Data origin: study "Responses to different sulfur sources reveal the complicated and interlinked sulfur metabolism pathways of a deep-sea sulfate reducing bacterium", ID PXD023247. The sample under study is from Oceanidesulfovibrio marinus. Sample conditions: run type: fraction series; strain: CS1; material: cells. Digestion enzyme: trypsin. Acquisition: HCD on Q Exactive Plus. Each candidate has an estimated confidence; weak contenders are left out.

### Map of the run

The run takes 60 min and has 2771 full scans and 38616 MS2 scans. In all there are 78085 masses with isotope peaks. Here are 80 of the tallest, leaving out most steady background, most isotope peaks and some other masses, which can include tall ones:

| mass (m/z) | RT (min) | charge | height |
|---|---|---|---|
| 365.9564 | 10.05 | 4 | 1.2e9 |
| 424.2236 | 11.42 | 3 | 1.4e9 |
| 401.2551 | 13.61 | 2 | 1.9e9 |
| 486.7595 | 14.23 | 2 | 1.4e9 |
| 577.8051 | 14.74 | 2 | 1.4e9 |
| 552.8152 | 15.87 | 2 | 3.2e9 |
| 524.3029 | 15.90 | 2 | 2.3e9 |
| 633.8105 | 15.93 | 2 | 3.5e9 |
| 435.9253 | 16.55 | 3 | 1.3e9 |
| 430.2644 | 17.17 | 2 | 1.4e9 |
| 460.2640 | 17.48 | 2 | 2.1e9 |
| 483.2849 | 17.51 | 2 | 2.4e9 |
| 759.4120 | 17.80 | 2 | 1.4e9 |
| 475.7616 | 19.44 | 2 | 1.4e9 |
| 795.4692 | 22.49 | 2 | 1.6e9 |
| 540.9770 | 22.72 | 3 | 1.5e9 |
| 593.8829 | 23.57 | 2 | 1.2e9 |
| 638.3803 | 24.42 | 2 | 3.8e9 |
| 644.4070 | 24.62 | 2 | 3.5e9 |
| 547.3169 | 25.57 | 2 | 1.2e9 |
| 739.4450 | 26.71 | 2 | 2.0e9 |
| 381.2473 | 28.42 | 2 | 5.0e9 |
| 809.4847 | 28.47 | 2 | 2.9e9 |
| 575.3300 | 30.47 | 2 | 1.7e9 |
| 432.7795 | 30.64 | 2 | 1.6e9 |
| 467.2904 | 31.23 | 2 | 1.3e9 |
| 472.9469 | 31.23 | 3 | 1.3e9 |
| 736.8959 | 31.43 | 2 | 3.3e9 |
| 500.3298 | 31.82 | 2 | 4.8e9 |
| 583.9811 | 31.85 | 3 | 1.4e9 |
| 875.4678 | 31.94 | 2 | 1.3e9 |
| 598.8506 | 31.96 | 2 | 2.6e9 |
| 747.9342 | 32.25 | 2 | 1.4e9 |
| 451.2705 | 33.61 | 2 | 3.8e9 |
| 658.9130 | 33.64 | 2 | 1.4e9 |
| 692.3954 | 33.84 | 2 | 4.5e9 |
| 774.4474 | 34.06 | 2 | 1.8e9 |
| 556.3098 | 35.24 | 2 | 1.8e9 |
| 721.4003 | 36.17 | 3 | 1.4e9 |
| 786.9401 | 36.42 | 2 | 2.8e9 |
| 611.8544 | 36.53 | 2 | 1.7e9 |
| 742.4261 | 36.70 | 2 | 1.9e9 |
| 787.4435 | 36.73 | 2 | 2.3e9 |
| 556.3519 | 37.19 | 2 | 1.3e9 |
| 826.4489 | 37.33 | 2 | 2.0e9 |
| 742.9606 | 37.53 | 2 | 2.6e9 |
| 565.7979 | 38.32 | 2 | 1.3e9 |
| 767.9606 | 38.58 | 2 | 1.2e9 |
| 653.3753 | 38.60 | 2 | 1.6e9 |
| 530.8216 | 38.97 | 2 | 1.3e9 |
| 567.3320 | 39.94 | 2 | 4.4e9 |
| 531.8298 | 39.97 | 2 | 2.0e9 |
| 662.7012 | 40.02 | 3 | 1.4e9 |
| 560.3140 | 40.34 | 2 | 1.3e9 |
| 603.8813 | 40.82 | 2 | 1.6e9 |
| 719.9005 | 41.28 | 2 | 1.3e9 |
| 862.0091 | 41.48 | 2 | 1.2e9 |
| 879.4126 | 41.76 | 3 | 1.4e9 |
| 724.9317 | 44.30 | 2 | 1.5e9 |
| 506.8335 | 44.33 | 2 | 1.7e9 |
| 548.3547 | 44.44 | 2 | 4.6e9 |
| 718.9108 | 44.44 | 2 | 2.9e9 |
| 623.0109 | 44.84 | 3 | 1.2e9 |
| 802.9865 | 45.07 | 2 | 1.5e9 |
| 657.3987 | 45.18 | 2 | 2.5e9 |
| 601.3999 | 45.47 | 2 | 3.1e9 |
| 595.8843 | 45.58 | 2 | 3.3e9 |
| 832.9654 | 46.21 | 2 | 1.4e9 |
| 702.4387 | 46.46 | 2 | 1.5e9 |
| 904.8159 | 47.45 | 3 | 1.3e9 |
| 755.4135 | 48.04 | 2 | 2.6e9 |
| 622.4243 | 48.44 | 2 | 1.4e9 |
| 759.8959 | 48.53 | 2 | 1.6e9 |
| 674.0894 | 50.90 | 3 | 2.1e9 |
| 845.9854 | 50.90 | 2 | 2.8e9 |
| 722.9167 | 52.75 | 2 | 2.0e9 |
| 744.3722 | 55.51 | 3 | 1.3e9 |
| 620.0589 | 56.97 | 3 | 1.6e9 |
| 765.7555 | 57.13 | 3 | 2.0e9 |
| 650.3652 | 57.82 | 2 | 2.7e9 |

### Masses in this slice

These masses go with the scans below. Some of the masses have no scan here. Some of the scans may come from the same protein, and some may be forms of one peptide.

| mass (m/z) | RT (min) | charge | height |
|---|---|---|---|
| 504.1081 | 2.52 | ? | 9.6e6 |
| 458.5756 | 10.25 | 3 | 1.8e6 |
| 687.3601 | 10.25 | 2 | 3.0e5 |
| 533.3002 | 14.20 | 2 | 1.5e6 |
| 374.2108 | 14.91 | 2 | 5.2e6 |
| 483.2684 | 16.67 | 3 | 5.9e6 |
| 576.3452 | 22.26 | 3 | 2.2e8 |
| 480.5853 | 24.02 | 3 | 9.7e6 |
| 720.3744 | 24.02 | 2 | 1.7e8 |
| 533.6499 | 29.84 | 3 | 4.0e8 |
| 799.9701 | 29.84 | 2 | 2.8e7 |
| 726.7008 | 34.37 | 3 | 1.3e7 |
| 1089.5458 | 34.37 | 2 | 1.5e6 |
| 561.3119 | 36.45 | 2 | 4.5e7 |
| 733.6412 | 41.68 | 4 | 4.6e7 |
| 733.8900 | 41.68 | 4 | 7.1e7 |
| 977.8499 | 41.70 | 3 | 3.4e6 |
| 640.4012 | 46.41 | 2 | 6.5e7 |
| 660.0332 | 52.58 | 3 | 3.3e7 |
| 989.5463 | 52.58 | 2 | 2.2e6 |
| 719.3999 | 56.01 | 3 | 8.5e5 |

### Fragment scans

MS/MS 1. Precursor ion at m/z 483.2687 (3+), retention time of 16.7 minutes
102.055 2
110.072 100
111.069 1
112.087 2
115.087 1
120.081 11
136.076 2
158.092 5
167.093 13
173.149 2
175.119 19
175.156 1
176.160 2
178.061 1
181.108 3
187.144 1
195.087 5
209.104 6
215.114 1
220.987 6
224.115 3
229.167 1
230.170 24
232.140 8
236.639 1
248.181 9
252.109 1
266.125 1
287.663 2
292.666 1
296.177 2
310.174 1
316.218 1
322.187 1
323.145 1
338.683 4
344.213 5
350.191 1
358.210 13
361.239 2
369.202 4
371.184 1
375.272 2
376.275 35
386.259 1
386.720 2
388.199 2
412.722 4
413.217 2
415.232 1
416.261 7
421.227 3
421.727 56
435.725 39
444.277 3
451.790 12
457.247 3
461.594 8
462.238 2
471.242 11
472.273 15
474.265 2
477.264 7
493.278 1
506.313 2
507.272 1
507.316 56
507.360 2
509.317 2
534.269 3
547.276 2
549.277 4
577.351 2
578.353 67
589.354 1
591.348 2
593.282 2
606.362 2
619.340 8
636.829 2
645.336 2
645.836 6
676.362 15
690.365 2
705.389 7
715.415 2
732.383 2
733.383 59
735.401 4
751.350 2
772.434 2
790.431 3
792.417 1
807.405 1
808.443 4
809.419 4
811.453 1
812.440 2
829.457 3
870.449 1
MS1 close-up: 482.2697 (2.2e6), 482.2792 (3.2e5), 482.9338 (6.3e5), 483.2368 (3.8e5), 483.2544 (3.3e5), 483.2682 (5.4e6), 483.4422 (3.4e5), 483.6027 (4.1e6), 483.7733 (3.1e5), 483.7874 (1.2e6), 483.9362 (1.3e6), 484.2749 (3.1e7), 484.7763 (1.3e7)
Annotated peaks: 376.275 = y1 +K[TMT6plex]; 507.316 = y2 +M; 578.353 = y3 +A; 715.415 = y4 +H; 358.210 = y4^2; 772.434 = y5 +G; 386.720 = y5^2; 829.457 = y6 +G; 415.232 = y6^2; 344.213 = b1 +[TMT6plex]-N; 472.273 = b2 +Q; 619.340 = b3 +F; 676.362 = b4 +G; 733.383 = b5 +G; 870.449 = b6 +H; 435.725 = b6^2; 471.242 = b7^2 +A; 462.238 = b7-H2O^2; 316.218 = a1; 444.277 = a2; 591.348 = a3; 705.389 = a5; 477.264 = precursor-H2O^3; 167.093 = GH-CO internal; 181.108 = HA-CO internal; 195.087 = GH internal; 209.104 = HA internal; 252.109 = GGH internal; 266.125 = GHA internal; 323.145 = GGHA internal; 110.072 = imm. H; 120.081 = imm. F; 230.170 = cleaved tag
Possible sequences:
1. [TMT6plex]-NQFGGHAMK[TMT6plex] 99%

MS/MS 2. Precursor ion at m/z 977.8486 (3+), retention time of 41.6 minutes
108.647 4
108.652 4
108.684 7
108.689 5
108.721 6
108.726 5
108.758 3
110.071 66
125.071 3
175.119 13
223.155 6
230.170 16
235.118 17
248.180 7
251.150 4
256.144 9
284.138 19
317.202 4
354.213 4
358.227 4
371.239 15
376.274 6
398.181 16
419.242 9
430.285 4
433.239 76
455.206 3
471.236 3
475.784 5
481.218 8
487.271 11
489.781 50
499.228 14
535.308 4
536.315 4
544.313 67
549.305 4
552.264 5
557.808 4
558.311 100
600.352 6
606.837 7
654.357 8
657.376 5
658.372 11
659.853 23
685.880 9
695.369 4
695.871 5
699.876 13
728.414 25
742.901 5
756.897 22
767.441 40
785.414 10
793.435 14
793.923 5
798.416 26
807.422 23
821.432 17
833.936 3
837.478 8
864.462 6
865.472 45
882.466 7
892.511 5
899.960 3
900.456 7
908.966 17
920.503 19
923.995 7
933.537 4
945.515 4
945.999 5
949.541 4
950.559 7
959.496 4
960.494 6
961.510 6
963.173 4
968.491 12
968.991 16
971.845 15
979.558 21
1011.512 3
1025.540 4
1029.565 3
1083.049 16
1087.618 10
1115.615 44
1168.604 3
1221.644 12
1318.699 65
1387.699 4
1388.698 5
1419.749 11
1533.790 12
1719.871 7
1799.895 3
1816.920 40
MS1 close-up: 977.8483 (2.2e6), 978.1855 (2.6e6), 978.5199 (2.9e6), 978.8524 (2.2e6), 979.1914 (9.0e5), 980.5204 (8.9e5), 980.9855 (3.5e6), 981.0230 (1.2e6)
Annotated peaks: 175.119 = y1 +R; 371.239 = y3 +PV; 654.357 = y6 +GPE; 767.441 = y7 +L; 882.466 = y8 +D; 1011.512 = y9 +E; 1221.644 = y11 +PI; 1318.699 = y12 +P; 659.853 = y12^2; 1419.749 = y13 +T; 1533.790 = y14 +N; 1719.871 = y15 +W; 1816.920 = y16 +P; 908.966 = y16^2; 358.227 = b2 +[TMT6plex]-GA; 487.271 = b3 +E; 600.352 = b4 +I; 657.376 = b5 +G; 728.414 = b6 +A; 865.472 = b7 +H; 433.239 = b7^2; 489.781 = b8^2 +L; 1115.615 = b9 +H; 558.311 = b9^2; 606.837 = b10^2 +P; 699.876 = b11^2 +W; 756.897 = b12^2 +N; 807.422 = b13^2 +T; 1025.540 = b17^2; 1083.049 = b18^2 +D; 354.213 = y3-NH3; 864.462 = y8-H2O; 1799.895 = y16-NH3; 899.960 = y16-H2O^2; 900.456 = y16-NH3^2; 968.491 = y17-H2O^2; 549.305 = b9-H2O^2; 798.416 = b13-H2O^2; 837.478 = a7; 1087.618 = a9; 971.845 = precursor-H2O^3; 223.155 = HL-CO internal; 235.118 = HP internal; 251.150 = HL internal; 256.144 = PW-CO internal; 284.138 = PW internal; 398.181 = PWN internal; 499.228 = PWNT internal; 552.264 = PPIED internal; 110.071 = imm. H; 230.170 = cleaved tag; 968.991 = y17-H2O^2+i
Possible sequences:
1. [TMT6plex]-GAEIGAHLHPWNTPPIEDLGPEPVR 99%

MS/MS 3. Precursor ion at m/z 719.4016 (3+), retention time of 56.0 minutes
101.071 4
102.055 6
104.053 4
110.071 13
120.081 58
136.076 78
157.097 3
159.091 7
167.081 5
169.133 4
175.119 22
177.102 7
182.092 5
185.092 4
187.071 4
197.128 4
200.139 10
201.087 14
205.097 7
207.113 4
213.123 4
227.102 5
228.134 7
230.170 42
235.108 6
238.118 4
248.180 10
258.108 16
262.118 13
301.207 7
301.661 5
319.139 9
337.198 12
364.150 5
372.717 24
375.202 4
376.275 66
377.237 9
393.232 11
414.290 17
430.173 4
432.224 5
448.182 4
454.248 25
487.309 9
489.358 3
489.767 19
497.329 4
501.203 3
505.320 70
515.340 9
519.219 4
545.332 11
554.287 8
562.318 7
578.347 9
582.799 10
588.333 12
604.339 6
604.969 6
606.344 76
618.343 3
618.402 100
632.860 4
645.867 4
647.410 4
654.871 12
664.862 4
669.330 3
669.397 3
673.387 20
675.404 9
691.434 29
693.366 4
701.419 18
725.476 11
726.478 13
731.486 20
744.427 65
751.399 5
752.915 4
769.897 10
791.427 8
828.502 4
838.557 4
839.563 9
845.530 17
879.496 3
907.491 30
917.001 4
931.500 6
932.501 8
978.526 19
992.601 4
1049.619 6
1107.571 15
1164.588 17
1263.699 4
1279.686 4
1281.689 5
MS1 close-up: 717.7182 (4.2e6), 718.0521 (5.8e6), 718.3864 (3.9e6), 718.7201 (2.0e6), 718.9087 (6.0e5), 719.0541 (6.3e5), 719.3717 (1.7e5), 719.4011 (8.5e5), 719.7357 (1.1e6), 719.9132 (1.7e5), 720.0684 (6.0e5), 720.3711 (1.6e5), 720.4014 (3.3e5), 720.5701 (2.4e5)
Annotated peaks: 376.275 = y1 +K[TMT6plex]; 505.320 = y2 +E; 618.402 = y3 +L; 731.486 = y4 +I; 845.530 = y5 +N; 992.601 = y6 +F; 1049.619 = y7 +G; 301.207 = b1 +[TMT6plex]-A; 414.290 = b2 +I; 545.332 = b3 +M; 673.387 = b4 +Q; 744.427 = b5 +A; 907.491 = b6 +Y; 978.526 = b7 +A; 1107.571 = b8 +E; 1164.588 = b9 +G; 487.309 = y2-H2O; 828.502 = y5-NH3; 879.496 = a6; 177.102 = GF-CO internal; 187.071 = EG internal; 200.139 = NI-CO internal; 201.087 = AE internal; 205.097 = GF internal; 207.113 = AY-CO internal; 228.134 = NI internal; 235.108 = AY internal; 258.108 = AEG internal; 262.118 = FN internal; 319.139 = GFN internal; 364.150 = YAE internal; 375.202 = FNI internal; 432.224 = GFNI internal; 448.182 = EGFN internal; 101.071 = imm. Q; 102.055 = imm. E; 104.053 = imm. M; 120.081 = imm. F; 136.076 = imm. Y; 230.170 = cleaved tag
Possible sequences:
1. [TMT6plex]-AIMQAYAEGFNILEK[TMT6plex] 99%

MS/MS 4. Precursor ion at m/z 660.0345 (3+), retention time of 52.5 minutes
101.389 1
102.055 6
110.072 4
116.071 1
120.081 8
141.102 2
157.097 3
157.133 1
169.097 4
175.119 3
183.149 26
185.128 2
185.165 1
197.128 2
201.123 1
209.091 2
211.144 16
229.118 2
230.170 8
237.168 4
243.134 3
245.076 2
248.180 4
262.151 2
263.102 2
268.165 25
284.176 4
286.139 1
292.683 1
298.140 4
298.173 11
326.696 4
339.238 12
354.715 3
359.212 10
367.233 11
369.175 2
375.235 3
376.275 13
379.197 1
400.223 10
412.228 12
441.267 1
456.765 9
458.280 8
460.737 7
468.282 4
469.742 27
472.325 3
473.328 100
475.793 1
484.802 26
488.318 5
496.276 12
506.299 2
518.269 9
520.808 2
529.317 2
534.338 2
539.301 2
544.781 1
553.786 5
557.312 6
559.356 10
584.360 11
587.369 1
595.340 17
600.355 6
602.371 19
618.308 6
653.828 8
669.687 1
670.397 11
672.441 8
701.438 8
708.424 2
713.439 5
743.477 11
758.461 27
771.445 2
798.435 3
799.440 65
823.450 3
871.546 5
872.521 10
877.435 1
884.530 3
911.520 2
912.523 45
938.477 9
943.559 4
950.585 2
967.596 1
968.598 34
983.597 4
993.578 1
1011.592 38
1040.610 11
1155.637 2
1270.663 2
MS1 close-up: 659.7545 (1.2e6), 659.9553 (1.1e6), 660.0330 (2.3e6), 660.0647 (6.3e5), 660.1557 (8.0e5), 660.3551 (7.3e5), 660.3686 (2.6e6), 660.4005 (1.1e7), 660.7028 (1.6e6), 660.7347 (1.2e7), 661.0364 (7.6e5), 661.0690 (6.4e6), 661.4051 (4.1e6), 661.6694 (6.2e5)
Annotated peaks: 175.119 = y1 +R; 262.151 = y2 +S; 375.235 = y3 +L; 488.318 = y4 +L; 559.356 = y5 +A; 672.441 = y6 +L; 743.477 = y7 +A; 872.521 = y8 +E; 943.559 = y9 +A; 1040.610 = y10 +P; 520.808 = y10^2; 1155.637 = y11 +D; 1270.663 = y12 +D; 458.280 = b2 +[TMT6plex]-ID; 595.340 = b3 +H; 298.173 = b3^2; 708.424 = b4 +I; 354.715 = b4^2; 823.450 = b5 +D; 412.228 = b5^2; 938.477 = b6 +D; 469.742 = b6^2; 518.269 = b7^2 +P; 553.786 = b8^2 +A; 618.308 = b9^2 +E; 653.828 = b10^2 +A; 460.737 = b6-H2O^2; 544.781 = b8-H2O^2; 298.140 = PAE internal; 369.175 = PAEA internal; 102.055 = imm. E; 110.072 = imm. H; 230.170 = cleaved tag
Possible sequences:
1. [TMT6plex]-IDHIDDPAEALALLSR 99%
Probable second peptide in the scan: [TMT6plex]-EPTLEIVPLGVEPK[TMT6plex] (3+, m/z 660.40): 376.275 = y1; 473.328 = y2; 557.312 = b3; 602.371 = y3; 670.397 = b4; 701.438 = y4; 758.461 = y5; 799.440 = b5; 871.546 = y6; 912.523 = b6; 968.598 = y7; 1011.592 = b7

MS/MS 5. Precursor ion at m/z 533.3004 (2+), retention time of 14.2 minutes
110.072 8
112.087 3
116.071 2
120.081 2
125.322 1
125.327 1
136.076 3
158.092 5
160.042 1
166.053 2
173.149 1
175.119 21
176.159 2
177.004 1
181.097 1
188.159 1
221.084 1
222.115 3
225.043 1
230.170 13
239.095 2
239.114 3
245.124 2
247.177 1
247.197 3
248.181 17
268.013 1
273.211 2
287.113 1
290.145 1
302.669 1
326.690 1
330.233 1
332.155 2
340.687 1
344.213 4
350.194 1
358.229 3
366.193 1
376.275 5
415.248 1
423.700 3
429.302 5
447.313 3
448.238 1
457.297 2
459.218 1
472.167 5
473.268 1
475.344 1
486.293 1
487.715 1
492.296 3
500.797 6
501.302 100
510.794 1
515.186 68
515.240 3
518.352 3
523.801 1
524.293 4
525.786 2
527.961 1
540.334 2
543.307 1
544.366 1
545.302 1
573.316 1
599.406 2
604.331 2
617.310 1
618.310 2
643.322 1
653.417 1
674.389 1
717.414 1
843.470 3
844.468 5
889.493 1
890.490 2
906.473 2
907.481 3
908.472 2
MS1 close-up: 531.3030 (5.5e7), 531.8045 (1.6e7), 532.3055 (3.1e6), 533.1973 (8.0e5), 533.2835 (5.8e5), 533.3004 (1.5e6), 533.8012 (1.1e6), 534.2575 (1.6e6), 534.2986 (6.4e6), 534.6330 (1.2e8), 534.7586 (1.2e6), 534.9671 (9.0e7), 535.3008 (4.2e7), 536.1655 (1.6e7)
Annotated peaks: 175.119 = y1 +R; 358.229 = b1 +[TMT6plex]-Q; 457.297 = b2 +V; 604.331 = b3 +M[Oxidation]; 717.414 = b4 +I; 158.092 = y1-NH3; 245.124 = y2-NH3; 332.155 = y3-NH3; 545.302 = y5-CH4SO; 540.334 = b3-CH4SO; 653.417 = b4-CH4SO; 330.233 = a1; 429.302 = a2; 501.302 = precursor-CH4SO^2; 524.293 = precursor-H2O^2; 112.087 = imm. R-NH3; 230.170 = cleaved tag
Possible sequences:
1. [TMT6plex]-QVM[Oxidation]ISSR 60%

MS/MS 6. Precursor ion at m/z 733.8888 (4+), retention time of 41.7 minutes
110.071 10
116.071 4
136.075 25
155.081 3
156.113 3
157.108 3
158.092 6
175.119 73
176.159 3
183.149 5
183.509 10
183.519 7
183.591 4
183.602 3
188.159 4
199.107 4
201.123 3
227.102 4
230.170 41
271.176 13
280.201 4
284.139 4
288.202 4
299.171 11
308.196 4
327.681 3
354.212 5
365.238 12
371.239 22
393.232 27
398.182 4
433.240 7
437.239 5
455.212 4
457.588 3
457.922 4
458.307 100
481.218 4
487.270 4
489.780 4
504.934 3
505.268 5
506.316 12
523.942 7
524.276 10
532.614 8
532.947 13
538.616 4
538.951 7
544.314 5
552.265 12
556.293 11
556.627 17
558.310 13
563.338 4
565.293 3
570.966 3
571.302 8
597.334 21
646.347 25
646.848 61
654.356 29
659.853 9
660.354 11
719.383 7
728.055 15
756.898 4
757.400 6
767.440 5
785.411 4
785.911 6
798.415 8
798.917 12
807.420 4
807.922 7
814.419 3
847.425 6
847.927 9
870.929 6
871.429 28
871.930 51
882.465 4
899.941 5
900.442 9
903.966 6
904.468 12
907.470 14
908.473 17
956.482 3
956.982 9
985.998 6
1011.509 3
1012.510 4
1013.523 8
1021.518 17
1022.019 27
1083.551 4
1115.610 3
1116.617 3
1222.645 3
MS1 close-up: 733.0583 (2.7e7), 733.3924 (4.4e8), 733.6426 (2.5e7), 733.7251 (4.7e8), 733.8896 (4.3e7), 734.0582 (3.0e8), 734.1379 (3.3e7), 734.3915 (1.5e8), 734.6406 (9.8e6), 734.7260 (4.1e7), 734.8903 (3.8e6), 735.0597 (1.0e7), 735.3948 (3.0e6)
Annotated peaks: 175.119 = y1 +R; 371.239 = y3 +PV; 597.334 = y5 +PE; 299.171 = y5^2; 654.356 = y6 +G; 327.681 = y6^2; 767.440 = y7 +L; 882.465 = y8 +D; 1011.509 = y9 +E; 659.853 = y12^2 +PPI; 487.270 = b3 +[TMT6plex]-GAE; 433.240 = b7^2; 489.780 = b8^2 +L; 1115.610 = b9 +H; 558.310 = b9^2; 756.898 = b12^2 +PWN; 504.934 = b12^3; 807.420 = b13^2 +T; 538.616 = b13^3; 570.966 = b14^3 +P; 904.468 = b15^2 +P; 157.108 = y1-H2O; 158.092 = y1-NH3; 354.212 = y3-NH3; 900.442 = y16-NH3^2; 798.415 = b13-H2O^2; 308.196 = PPI internal; 398.182 = PWN internal; 437.239 = PPIE internal; 455.212 = PIED internal; 552.265 = PPIED internal; 110.071 = imm. H; 230.170 = cleaved tag; 505.268 = b12^3+i; 538.951 = b13^3+i; 571.302 = b14^3+i; 660.354 = y12^2+i; 757.400 = b12^2+i; 798.917 = b13-H2O^2+i; 807.922 = b13^2+i; 1012.510 = y9+i; 1116.617 = b9+i
Possible sequences:
1. [TMT6plex]-GAEIGAHLHPWNTPPIEDLGPEPVR as its M+1 isotope 98%

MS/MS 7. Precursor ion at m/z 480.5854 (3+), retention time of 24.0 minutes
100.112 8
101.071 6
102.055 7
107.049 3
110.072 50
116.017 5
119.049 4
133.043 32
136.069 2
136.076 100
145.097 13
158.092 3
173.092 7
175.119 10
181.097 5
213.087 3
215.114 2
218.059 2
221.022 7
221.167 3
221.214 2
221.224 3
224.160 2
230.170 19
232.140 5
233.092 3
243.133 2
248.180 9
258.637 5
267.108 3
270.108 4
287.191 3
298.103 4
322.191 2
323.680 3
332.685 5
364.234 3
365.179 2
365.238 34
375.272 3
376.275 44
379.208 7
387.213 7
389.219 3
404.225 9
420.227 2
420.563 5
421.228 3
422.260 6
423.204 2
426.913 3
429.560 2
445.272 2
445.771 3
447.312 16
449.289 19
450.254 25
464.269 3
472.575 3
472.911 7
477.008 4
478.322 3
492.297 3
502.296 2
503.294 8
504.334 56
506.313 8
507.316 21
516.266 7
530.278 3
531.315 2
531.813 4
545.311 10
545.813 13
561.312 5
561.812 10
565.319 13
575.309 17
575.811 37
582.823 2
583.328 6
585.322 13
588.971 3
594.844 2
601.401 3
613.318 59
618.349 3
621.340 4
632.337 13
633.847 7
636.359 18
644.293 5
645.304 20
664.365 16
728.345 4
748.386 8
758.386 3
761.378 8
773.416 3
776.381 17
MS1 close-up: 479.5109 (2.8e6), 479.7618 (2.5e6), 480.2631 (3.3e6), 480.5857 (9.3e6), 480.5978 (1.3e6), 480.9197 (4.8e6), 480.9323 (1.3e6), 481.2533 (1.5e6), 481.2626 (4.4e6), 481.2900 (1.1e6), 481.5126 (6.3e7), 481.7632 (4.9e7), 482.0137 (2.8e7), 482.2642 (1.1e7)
Annotated peaks: 376.275 = y1 +K[TMT6plex]; 447.312 = y2 +A; 224.160 = y2^2; 504.334 = y3 +G; 664.365 = y4 +C[Carbamidomethyl]; 332.685 = y4^2; 287.191 = b1 +[TMT6plex]-G; 450.254 = b2 +Y; 613.318 = b3 +Y; 776.381 = b4 +Y; 422.260 = a2; 585.322 = a3; 748.386 = a4; 133.043 = imm. C(cam); 136.076 = imm. Y; 230.170 = cleaved tag
Possible sequences:
1. [TMT6plex]-GYYYC[Carbamidomethyl]GAK[TMT6plex] 99%

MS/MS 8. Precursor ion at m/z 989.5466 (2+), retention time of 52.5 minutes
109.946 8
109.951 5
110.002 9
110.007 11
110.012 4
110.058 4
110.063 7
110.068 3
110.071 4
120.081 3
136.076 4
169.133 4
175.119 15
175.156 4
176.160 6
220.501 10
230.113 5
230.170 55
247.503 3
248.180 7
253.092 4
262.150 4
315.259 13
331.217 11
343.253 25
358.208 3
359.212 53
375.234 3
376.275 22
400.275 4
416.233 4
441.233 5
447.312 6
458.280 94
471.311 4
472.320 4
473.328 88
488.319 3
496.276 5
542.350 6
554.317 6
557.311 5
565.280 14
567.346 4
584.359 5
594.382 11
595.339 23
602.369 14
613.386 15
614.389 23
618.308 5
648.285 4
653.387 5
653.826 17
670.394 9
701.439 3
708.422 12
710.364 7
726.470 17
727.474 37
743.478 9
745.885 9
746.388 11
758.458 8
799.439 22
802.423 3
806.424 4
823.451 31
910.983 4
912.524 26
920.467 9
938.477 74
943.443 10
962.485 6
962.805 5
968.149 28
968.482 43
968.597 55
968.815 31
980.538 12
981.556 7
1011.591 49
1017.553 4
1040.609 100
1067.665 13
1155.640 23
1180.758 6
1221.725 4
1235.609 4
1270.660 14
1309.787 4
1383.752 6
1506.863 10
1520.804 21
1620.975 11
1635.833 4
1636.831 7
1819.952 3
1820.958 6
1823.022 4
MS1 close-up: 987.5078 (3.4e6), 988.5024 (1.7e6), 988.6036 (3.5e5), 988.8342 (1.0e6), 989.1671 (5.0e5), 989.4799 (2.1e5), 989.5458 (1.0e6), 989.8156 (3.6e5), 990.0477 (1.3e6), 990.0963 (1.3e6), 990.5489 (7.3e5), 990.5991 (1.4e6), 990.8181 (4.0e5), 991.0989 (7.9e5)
The same neutral mass as scan 4, at another charge and at about the same time. Shared peaks include that scan's y1, y2, y3, y4, y7, y10, y11 and y12.
Annotated peaks: 175.119 = y1 +R; 262.150 = y2 +S; 375.234 = y3 +L; 488.319 = y4 +L; 743.478 = y7 +ALA; 1040.609 = y10 +PAE; 1155.640 = y11 +D; 1270.660 = y12 +D; 1383.752 = y13 +I; 1520.804 = y14 +H; 1635.833 = y15 +D; 343.253 = b1 +[TMT6plex]-I; 458.280 = b2 +D; 595.339 = b3 +H; 708.422 = b4 +I; 823.451 = b5 +D; 938.477 = b6 +D; 1235.609 = b9 +PAE; 618.308 = b9^2; 653.826 = b10^2 +A; 710.364 = b11^2 +L; 745.885 = b12^2 +A; 802.423 = b13^2 +L; 358.208 = y3-NH3; 920.467 = b6-H2O; 315.259 = a1; 567.346 = a3; 980.538 = precursor-H2O^2; 110.071 = imm. H; 230.170 = cleaved tag; 746.388 = b12^2+i; 1636.831 = y15+i
Possible sequences:
1. [TMT6plex]-IDHIDDPAEALALLSR 99%
Probable second peptide in the scan: [TMT6plex]-EPTLEIVPLGVEPK[TMT6plex] (2+, m/z 990.10): 376.275 = y1; 473.328 = y2; 557.311 = b3; 602.369 = y3; 670.394 = b4; 701.439 = y4; 758.458 = y5; 799.439 = b5; 912.524 = b6; 968.597 = y7; 1011.591 = b7; 1067.665 = y8; 1221.725 = b9; 1309.787 = y10; 1506.863 = b12; 1620.975 = y13

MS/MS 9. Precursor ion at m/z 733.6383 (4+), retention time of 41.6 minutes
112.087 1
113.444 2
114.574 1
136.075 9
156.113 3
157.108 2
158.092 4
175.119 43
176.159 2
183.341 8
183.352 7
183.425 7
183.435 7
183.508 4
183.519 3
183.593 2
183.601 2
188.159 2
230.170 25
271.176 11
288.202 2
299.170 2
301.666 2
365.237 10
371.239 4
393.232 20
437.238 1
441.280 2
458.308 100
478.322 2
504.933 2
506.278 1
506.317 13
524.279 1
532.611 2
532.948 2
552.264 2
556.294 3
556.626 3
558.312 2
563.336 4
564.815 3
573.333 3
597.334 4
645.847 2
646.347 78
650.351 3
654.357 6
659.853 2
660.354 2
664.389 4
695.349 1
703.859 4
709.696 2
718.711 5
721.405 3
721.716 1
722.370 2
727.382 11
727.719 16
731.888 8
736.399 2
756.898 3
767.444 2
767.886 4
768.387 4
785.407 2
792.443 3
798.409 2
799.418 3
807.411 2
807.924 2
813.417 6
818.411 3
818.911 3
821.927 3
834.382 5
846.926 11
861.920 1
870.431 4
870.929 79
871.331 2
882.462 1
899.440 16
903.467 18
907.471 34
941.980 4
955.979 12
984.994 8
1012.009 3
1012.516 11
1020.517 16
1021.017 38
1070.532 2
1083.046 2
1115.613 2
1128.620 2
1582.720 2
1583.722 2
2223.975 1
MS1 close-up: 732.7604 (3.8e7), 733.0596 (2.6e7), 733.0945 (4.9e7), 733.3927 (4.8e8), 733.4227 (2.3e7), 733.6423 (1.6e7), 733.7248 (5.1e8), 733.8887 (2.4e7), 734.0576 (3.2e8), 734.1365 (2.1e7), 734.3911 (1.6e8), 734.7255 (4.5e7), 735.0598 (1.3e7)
The same neutral mass as scan 2, in a different charge state and at about the same time. Shared peaks include scan 2's b13^2, b18^2, y1, y3, y6, y7, y8 and y12^2.
Annotated peaks: 175.119 = y1 +R; 371.239 = y3 +PV; 597.334 = y5 +PE; 299.170 = y5^2; 654.357 = y6 +G; 767.444 = y7 +L; 882.462 = y8 +D; 659.853 = y12^2; 1115.613 = b9; 558.312 = b9^2; 756.898 = b12^2 +PWN; 504.933 = b12^3; 807.411 = b13^2 +T; 1083.046 = b18^2; 722.370 = b18^3; 157.108 = y1-H2O; 158.092 = y1-NH3; 798.409 = b13-H2O^2; 112.087 = imm. R-NH3; 230.170 = cleaved tag; 660.354 = y12^2+i
Possible sequences:
1. [TMT6plex]-GAEIGAHLHPWNTPPIEDLGPEPVR 90%

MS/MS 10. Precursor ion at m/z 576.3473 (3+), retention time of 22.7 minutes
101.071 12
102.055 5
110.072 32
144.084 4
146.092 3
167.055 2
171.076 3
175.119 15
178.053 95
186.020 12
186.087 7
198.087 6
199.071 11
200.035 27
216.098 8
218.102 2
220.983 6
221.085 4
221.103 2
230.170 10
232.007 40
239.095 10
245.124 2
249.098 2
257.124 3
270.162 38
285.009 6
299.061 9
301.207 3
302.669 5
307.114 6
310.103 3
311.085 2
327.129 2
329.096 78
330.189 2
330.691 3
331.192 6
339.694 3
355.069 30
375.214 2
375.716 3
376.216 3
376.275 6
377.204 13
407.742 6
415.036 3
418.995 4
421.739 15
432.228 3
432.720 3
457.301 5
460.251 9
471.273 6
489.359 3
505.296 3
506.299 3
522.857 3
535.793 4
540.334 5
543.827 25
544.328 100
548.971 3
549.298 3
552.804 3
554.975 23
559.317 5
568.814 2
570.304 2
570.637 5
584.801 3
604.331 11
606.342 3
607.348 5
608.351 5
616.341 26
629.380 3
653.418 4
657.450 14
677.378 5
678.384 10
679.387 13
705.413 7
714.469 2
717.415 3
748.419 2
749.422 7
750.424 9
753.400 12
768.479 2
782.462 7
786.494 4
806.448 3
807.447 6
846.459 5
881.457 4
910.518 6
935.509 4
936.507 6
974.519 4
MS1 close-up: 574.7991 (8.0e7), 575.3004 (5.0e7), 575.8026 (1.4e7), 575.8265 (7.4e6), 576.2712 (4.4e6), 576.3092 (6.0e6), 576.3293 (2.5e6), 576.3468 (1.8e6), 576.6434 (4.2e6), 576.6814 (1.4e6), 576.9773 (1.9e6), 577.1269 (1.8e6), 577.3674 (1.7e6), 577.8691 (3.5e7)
Annotated peaks: 376.275 = y1 +K[TMT6plex]; 489.359 = y2 +I; 657.450 = y4 +PA; 786.494 = y5 +E; 705.413 = b4; 421.739 = b5^2 +H; 471.273 = b6^2 +V; 535.793 = b7^2 +E; 768.479 = y5-H2O; 102.055 = imm. E; 110.072 = imm. H; 230.170 = cleaved tag
Possible sequences:
1. K[TMT6plex]AFEHVEPAIK[TMT6plex] 60%
2. [TMT6plex]-KAFEHVEPAIK[TMT6plex] 5%
The fragments leave the site open.

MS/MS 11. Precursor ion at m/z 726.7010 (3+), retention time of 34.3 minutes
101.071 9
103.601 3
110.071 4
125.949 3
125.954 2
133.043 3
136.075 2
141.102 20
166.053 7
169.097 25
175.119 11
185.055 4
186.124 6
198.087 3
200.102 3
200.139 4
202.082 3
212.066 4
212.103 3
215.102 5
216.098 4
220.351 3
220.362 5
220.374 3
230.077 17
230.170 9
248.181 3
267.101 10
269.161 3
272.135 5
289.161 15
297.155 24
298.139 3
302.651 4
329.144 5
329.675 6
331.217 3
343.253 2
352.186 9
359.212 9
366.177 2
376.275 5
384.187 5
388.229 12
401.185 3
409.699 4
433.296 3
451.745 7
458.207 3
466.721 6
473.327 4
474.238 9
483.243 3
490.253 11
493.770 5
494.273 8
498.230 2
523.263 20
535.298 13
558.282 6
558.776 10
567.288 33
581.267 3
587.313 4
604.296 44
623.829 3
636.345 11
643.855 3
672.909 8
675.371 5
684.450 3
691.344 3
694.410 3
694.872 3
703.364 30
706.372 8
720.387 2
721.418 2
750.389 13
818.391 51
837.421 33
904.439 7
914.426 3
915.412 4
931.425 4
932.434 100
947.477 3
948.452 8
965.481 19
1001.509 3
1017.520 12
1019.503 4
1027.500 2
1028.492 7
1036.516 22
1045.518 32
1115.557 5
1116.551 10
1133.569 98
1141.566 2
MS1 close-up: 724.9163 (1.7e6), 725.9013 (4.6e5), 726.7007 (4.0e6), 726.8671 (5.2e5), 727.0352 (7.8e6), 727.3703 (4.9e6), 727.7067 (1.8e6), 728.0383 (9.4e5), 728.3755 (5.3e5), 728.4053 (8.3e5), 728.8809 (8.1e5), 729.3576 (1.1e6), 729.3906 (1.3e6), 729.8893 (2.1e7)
Annotated peaks: 175.119 = y1 +R; 289.161 = y2 +N; 388.229 = y3 +V; 535.298 = y4 +F; 636.345 = y5 +T; 750.389 = y6 +N; 837.421 = y7 +S; 965.481 = y8 +Q; 483.243 = y8^2; 1036.516 = y9 +A; 1133.569 = y10 +P; 567.288 = y10^2; 623.829 = y11^2 +L; 359.212 = b1 +[TMT6plex]-E; 490.253 = b2 +M; 604.296 = b3 +N; 703.364 = b4 +V; 818.391 = b5 +D; 932.434 = b6 +N; 1045.518 = b7 +L; 272.135 = y2-NH3; 947.477 = y8-H2O; 948.452 = y8-NH3; 474.238 = y8-H2O^2; 1115.557 = y10-H2O; 1116.551 = y10-NH3; 558.282 = y10-H2O^2; 558.776 = y10-NH3^2; 914.426 = b6-H2O; 915.412 = b6-NH3; 1027.500 = b7-H2O; 1028.492 = b7-NH3; 331.217 = a1; 675.371 = a4; 904.439 = a6; 1017.520 = a7; 141.102 = PA-CO internal; 169.097 = PA internal; 198.087 = QS-H2O internal; 200.102 = AQ internal; 202.082 = SN internal; 215.102 = VD internal; 216.098 = QS internal; 230.077 = DN internal; 297.155 = PAQ internal; 329.144 = NVD internal; 384.187 = PAQS internal; 498.230 = PAQSN internal; 101.071 = imm. Q; 230.170 = cleaved tag
Possible sequences:
1. [TMT6plex]-EMNVDNLPAQSNTFVNR 99%

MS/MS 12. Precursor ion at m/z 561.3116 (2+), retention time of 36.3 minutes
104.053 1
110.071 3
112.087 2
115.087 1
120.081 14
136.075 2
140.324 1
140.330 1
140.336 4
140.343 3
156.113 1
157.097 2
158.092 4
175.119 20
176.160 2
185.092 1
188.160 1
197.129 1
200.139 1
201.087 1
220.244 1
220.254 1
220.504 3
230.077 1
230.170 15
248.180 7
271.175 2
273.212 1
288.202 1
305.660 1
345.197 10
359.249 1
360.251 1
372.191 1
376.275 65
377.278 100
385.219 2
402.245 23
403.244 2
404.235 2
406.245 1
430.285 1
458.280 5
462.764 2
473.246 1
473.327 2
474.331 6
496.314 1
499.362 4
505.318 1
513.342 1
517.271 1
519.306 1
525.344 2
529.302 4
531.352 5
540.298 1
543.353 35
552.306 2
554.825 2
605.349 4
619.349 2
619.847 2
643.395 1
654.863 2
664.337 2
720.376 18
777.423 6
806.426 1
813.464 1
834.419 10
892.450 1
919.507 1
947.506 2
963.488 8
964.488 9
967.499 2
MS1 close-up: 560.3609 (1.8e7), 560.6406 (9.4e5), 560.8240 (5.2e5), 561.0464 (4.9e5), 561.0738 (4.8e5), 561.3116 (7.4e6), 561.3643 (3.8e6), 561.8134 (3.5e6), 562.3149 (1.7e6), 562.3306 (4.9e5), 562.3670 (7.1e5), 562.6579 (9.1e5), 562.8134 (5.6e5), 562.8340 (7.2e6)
Annotated peaks: 175.119 = y1 +R; 288.202 = y2 +I; 402.245 = y3 +N; 517.271 = y4 +D; 664.337 = y5 +F; 777.423 = y6 +L; 345.197 = b1 +[TMT6plex]-D; 458.280 = b2 +L; 605.349 = b3 +F; 720.376 = b4 +D; 834.419 = b5 +N; 947.506 = b6 +I; 158.092 = y1-NH3; 271.175 = y2-NH3; 385.219 = y3-NH3; 430.285 = a2; 806.426 = a5; 919.507 = a6; 552.306 = precursor-H2O^2; 112.087 = imm. R-NH3; 120.081 = imm. F; 230.170 = cleaved tag
Possible sequences:
1. [TMT6plex]-DLFDNIR 99%

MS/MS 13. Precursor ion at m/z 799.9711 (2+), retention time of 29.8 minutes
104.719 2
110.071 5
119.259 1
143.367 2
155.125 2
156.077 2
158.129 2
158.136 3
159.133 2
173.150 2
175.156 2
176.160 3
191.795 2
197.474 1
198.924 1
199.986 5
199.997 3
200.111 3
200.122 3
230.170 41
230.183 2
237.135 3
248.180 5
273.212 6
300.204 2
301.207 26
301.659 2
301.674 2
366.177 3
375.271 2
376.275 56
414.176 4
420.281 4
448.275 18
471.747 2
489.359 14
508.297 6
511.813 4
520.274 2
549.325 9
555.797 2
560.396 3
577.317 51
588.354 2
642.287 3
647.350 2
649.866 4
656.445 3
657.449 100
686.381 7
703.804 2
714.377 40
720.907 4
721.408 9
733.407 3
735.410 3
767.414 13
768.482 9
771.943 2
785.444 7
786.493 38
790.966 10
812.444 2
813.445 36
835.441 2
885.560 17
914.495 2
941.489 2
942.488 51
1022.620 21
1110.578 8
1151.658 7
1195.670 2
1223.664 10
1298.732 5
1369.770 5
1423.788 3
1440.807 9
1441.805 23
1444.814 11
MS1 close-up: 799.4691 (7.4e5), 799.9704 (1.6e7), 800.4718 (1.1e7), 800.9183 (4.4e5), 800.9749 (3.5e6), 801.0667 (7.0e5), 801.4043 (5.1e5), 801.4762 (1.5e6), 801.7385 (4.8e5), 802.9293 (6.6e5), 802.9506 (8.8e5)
Annotated peaks: 376.275 = y1 +K[TMT6plex]; 489.359 = y2 +I; 560.396 = y3 +A; 657.449 = y4 +P; 786.493 = y5 +E; 885.560 = y6 +V; 1022.620 = y7 +H; 511.813 = y7^2; 1151.658 = y8 +E; 1298.732 = y9 +F; 649.866 = y9^2; 301.207 = b1 +[TMT6plex]-A; 448.275 = b2 +F; 577.317 = b3 +E; 714.377 = b4 +H; 813.445 = b5 +V; 942.488 = b6 +E; 471.747 = b6^2; 520.274 = b7^2 +P; 1110.578 = b8 +A; 555.797 = b8^2; 1223.664 = b9 +I; 768.482 = y5-H2O; 273.212 = a1; 420.281 = a2; 549.325 = a3; 686.381 = a4; 914.495 = a6; 1195.670 = a9; 790.966 = precursor-H2O^2; 237.135 = HV internal; 366.177 = EHV internal; 414.176 = FEH internal; 110.071 = imm. H; 230.170 = cleaved tag
Possible sequences:
1. [TMT6plex]-AFEHVEPAIK[TMT6plex] 99%

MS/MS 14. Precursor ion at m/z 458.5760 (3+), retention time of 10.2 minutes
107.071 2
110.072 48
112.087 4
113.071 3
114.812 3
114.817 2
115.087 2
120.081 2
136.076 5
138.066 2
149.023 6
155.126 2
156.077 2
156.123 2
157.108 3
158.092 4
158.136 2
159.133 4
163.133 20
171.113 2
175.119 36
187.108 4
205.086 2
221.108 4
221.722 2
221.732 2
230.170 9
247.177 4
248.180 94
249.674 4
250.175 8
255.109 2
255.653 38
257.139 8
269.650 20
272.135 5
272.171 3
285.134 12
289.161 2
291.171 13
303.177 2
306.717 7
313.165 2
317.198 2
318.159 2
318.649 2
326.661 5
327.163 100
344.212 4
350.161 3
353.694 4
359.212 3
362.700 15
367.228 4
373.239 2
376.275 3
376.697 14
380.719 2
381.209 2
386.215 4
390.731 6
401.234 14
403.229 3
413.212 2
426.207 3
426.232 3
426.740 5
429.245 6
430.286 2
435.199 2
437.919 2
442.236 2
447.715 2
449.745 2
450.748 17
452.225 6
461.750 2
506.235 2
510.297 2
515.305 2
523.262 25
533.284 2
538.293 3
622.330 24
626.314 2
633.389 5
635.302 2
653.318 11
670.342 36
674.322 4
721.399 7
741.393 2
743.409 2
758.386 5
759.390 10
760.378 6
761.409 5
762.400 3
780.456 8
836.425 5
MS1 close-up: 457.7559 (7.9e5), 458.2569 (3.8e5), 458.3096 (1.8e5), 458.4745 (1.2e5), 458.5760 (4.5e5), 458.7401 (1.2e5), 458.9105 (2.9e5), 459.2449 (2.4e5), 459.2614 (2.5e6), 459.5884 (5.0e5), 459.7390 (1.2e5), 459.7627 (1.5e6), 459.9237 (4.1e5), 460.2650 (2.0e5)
Annotated peaks: 175.119 = y1 +R; 289.161 = y2 +N; 452.225 = y3 +Y; 523.262 = y4 +A; 622.330 = y5 +V; 721.399 = y6 +V; 836.425 = y7 +D; 344.212 = b1 +[TMT6plex]-N; 401.234 = b2 +G; 538.293 = b3 +H; 269.650 = b3^2; 653.318 = b4 +D; 327.163 = b4^2; 376.697 = b5^2 +V; 426.232 = b6^2 +V; 461.750 = b7^2 +A; 157.108 = y1-H2O; 158.092 = y1-NH3; 272.135 = y2-NH3; 435.199 = y3-NH3; 506.235 = y4-NH3; 318.159 = b4-H2O^2; 318.649 = b4-NH3^2; 373.239 = a2; 510.297 = a3; 171.113 = VA internal; 110.072 = imm. H; 112.087 = imm. R-NH3; 136.076 = imm. Y; 230.170 = cleaved tag
Possible sequences:
1. [TMT6plex]-NGHDVVAYNR 99%

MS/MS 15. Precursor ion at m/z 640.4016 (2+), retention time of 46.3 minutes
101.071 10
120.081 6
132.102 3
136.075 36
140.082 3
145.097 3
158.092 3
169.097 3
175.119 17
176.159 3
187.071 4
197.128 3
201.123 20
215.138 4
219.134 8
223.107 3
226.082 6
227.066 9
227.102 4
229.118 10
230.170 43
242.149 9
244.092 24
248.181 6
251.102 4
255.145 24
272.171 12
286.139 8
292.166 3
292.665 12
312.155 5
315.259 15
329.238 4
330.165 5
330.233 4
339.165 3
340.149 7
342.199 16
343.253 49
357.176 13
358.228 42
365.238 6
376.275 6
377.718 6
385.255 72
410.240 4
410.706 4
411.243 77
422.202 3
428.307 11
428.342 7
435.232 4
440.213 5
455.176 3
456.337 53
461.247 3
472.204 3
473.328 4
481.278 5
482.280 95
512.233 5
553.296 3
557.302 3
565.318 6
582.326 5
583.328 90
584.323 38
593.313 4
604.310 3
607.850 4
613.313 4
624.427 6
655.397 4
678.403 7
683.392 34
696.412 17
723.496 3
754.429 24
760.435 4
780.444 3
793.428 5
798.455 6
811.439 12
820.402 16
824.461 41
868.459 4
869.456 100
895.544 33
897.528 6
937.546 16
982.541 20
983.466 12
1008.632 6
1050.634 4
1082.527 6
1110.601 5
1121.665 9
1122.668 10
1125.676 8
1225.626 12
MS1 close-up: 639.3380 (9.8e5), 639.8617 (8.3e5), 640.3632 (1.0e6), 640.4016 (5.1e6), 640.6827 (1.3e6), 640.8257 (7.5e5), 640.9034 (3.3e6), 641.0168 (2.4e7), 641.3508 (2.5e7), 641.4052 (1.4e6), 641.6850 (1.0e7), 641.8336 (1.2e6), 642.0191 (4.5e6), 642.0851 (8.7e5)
Annotated peaks: 175.119 = y1 +R; 272.171 = y2 +P; 385.255 = y3 +L; 557.302 = y5 +GD; 824.461 = y8 +PAV; 937.546 = y9 +L; 343.253 = b1 +[TMT6plex]-L; 456.337 = b2 +L; 624.427 = b4 +PA; 723.496 = b5 +V; 895.544 = b7 +GD; 1008.632 = b8 +L; 158.092 = y1-NH3; 255.145 = y2-NH3; 315.259 = a1; 428.342 = a2; 286.139 = GDL internal; 440.213 = PAVGD internal; 553.296 = PAVGDL internal; 230.170 = cleaved tag
Possible sequences:
1. [TMT6plex]-LLPAVGDLPR 99%

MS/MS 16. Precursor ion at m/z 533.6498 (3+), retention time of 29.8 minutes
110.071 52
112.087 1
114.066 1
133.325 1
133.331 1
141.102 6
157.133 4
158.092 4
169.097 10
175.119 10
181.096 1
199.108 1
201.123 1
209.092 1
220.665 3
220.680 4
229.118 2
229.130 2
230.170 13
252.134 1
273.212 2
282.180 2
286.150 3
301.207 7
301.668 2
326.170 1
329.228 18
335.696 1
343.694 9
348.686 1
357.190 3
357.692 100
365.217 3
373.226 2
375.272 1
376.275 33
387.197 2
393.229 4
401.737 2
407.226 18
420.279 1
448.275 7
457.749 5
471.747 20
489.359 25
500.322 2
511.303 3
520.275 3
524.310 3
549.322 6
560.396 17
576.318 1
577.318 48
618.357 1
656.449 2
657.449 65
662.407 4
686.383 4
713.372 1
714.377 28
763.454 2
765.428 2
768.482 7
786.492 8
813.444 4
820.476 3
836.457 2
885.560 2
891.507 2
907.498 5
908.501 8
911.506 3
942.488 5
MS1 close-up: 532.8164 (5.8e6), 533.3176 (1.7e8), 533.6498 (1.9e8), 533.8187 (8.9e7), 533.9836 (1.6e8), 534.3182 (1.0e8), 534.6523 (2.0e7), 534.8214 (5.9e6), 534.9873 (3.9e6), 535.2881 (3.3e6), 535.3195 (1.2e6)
The same neutral mass as scan 13, in a different charge state and at about the same time. Recurring here: scan 13's b6^2, b7^2, y1, y2, y3, y4, y5 and y6.
Annotated peaks: 376.275 = y1 +K[TMT6plex]; 489.359 = y2 +I; 560.396 = y3 +A; 657.449 = y4 +P; 329.228 = y4^2; 786.492 = y5 +E; 885.560 = y6 +V; 301.207 = b1 +[TMT6plex]-A; 448.275 = b2 +F; 577.318 = b3 +E; 714.377 = b4 +H; 357.692 = b4^2; 813.444 = b5 +V; 407.226 = b5^2; 942.488 = b6 +E; 471.747 = b6^2; 520.275 = b7^2 +P; 768.482 = y5-H2O; 348.686 = b4-H2O^2; 273.212 = a1; 420.279 = a2; 549.322 = a3; 686.383 = a4; 141.102 = PA-CO internal; 169.097 = PA internal; 201.123 = VE-CO internal; 229.118 = VE internal; 282.180 = PAI internal; 326.170 = VEP internal; 110.071 = imm. H; 230.170 = cleaved tag
Possible sequences:
1. [TMT6plex]-AFEHVEPAIK[TMT6plex] 99%
Probable second peptide in the scan: [TMT6plex]-AFTLTGAR (2+, m/z 533.32): 175.119 = y1; 618.357 = y6; 662.407 = b4; 763.454 = b5; 765.428 = y7; 820.476 = b6; 891.507 = b7

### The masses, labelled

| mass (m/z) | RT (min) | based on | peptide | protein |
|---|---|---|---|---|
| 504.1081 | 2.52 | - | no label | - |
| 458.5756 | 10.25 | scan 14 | [TMT6plex]-NGHDVVAYNR | gnd |
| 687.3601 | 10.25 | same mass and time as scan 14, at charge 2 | [TMT6plex]-NGHDVVAYNR | gnd |
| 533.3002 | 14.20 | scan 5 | [TMT6plex]-QVM[Oxidation]ISSR (uncertain) | UPF0182 protein E8L03_18500 (A0ABX6NJG3), if the peptide is right |
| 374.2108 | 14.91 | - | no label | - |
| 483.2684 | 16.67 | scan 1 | [TMT6plex]-NQFGGHAMK[TMT6plex] | gnd |
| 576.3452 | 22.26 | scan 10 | K[TMT6plex]AFEHVEPAIK[TMT6plex] (uncertain) | gnd, if the peptide is right |
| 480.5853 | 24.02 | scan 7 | [TMT6plex]-GYYYC[Carbamidomethyl]GAK[TMT6plex] | gnd |
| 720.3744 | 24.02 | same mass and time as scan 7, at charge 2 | [TMT6plex]-GYYYC[Carbamidomethyl]GAK[TMT6plex] | gnd |
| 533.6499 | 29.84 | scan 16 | [TMT6plex]-AFEHVEPAIK[TMT6plex] | gnd |
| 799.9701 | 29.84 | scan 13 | [TMT6plex]-AFEHVEPAIK[TMT6plex] | gnd |
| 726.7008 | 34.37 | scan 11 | [TMT6plex]-EMNVDNLPAQSNTFVNR | UPF0182 protein E8L03_18500 (A0ABX6NJG3) |
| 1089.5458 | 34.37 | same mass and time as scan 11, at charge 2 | [TMT6plex]-EMNVDNLPAQSNTFVNR | UPF0182 protein E8L03_18500 (A0ABX6NJG3) |
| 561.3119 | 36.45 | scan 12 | [TMT6plex]-DLFDNIR | UPF0182 protein E8L03_18500 (A0ABX6NJG3) |
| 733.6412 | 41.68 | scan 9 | [TMT6plex]-GAEIGAHLHPWNTPPIEDLGPEPVR | Uncharacterized protein (A0ABX6NFP7) |
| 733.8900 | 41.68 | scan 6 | [TMT6plex]-GAEIGAHLHPWNTPPIEDLGPEPVR as its M+1 isotope | Uncharacterized protein (A0ABX6NFP7) |
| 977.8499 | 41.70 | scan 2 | [TMT6plex]-GAEIGAHLHPWNTPPIEDLGPEPVR | Uncharacterized protein (A0ABX6NFP7) |
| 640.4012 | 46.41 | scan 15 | [TMT6plex]-LLPAVGDLPR | Uncharacterized protein (A0ABX6NFP7) |
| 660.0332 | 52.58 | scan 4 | [TMT6plex]-IDHIDDPAEALALLSR | UPF0182 protein E8L03_18500 (A0ABX6NJG3) |
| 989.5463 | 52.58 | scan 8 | [TMT6plex]-IDHIDDPAEALALLSR | UPF0182 protein E8L03_18500 (A0ABX6NJG3) |
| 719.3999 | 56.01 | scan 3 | [TMT6plex]-AIMQAYAEGFNILEK[TMT6plex] | gnd |

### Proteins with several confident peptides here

- Scans 1, 3, 7, 13, 14 and 16: 5 peptides of Decarboxylating 6-phosphogluconate dehydrogenase (gnd, A0A6P1ZBD4). These scans cover residues 22-31, 142-151, 158-165, 182-196 and 292-300 of its 303 residues. Scan 10 may belong here too.
- Scans 2, 6, 9 and 15: 2 peptides of Uncharacterized protein (E8L03_05565, A0ABX6NFP7). These scans cover residues 72-96 and 175-184 of its 311 residues.
- Scans 4, 8, 11 and 12: 3 peptides of UPF0182 protein E8L03_18500 (E8L03_18500, A0ABX6NJG3). These scans cover residues 239-254, 422-428 and 474-490 of its 1039 residues. Scan 5 may belong here too.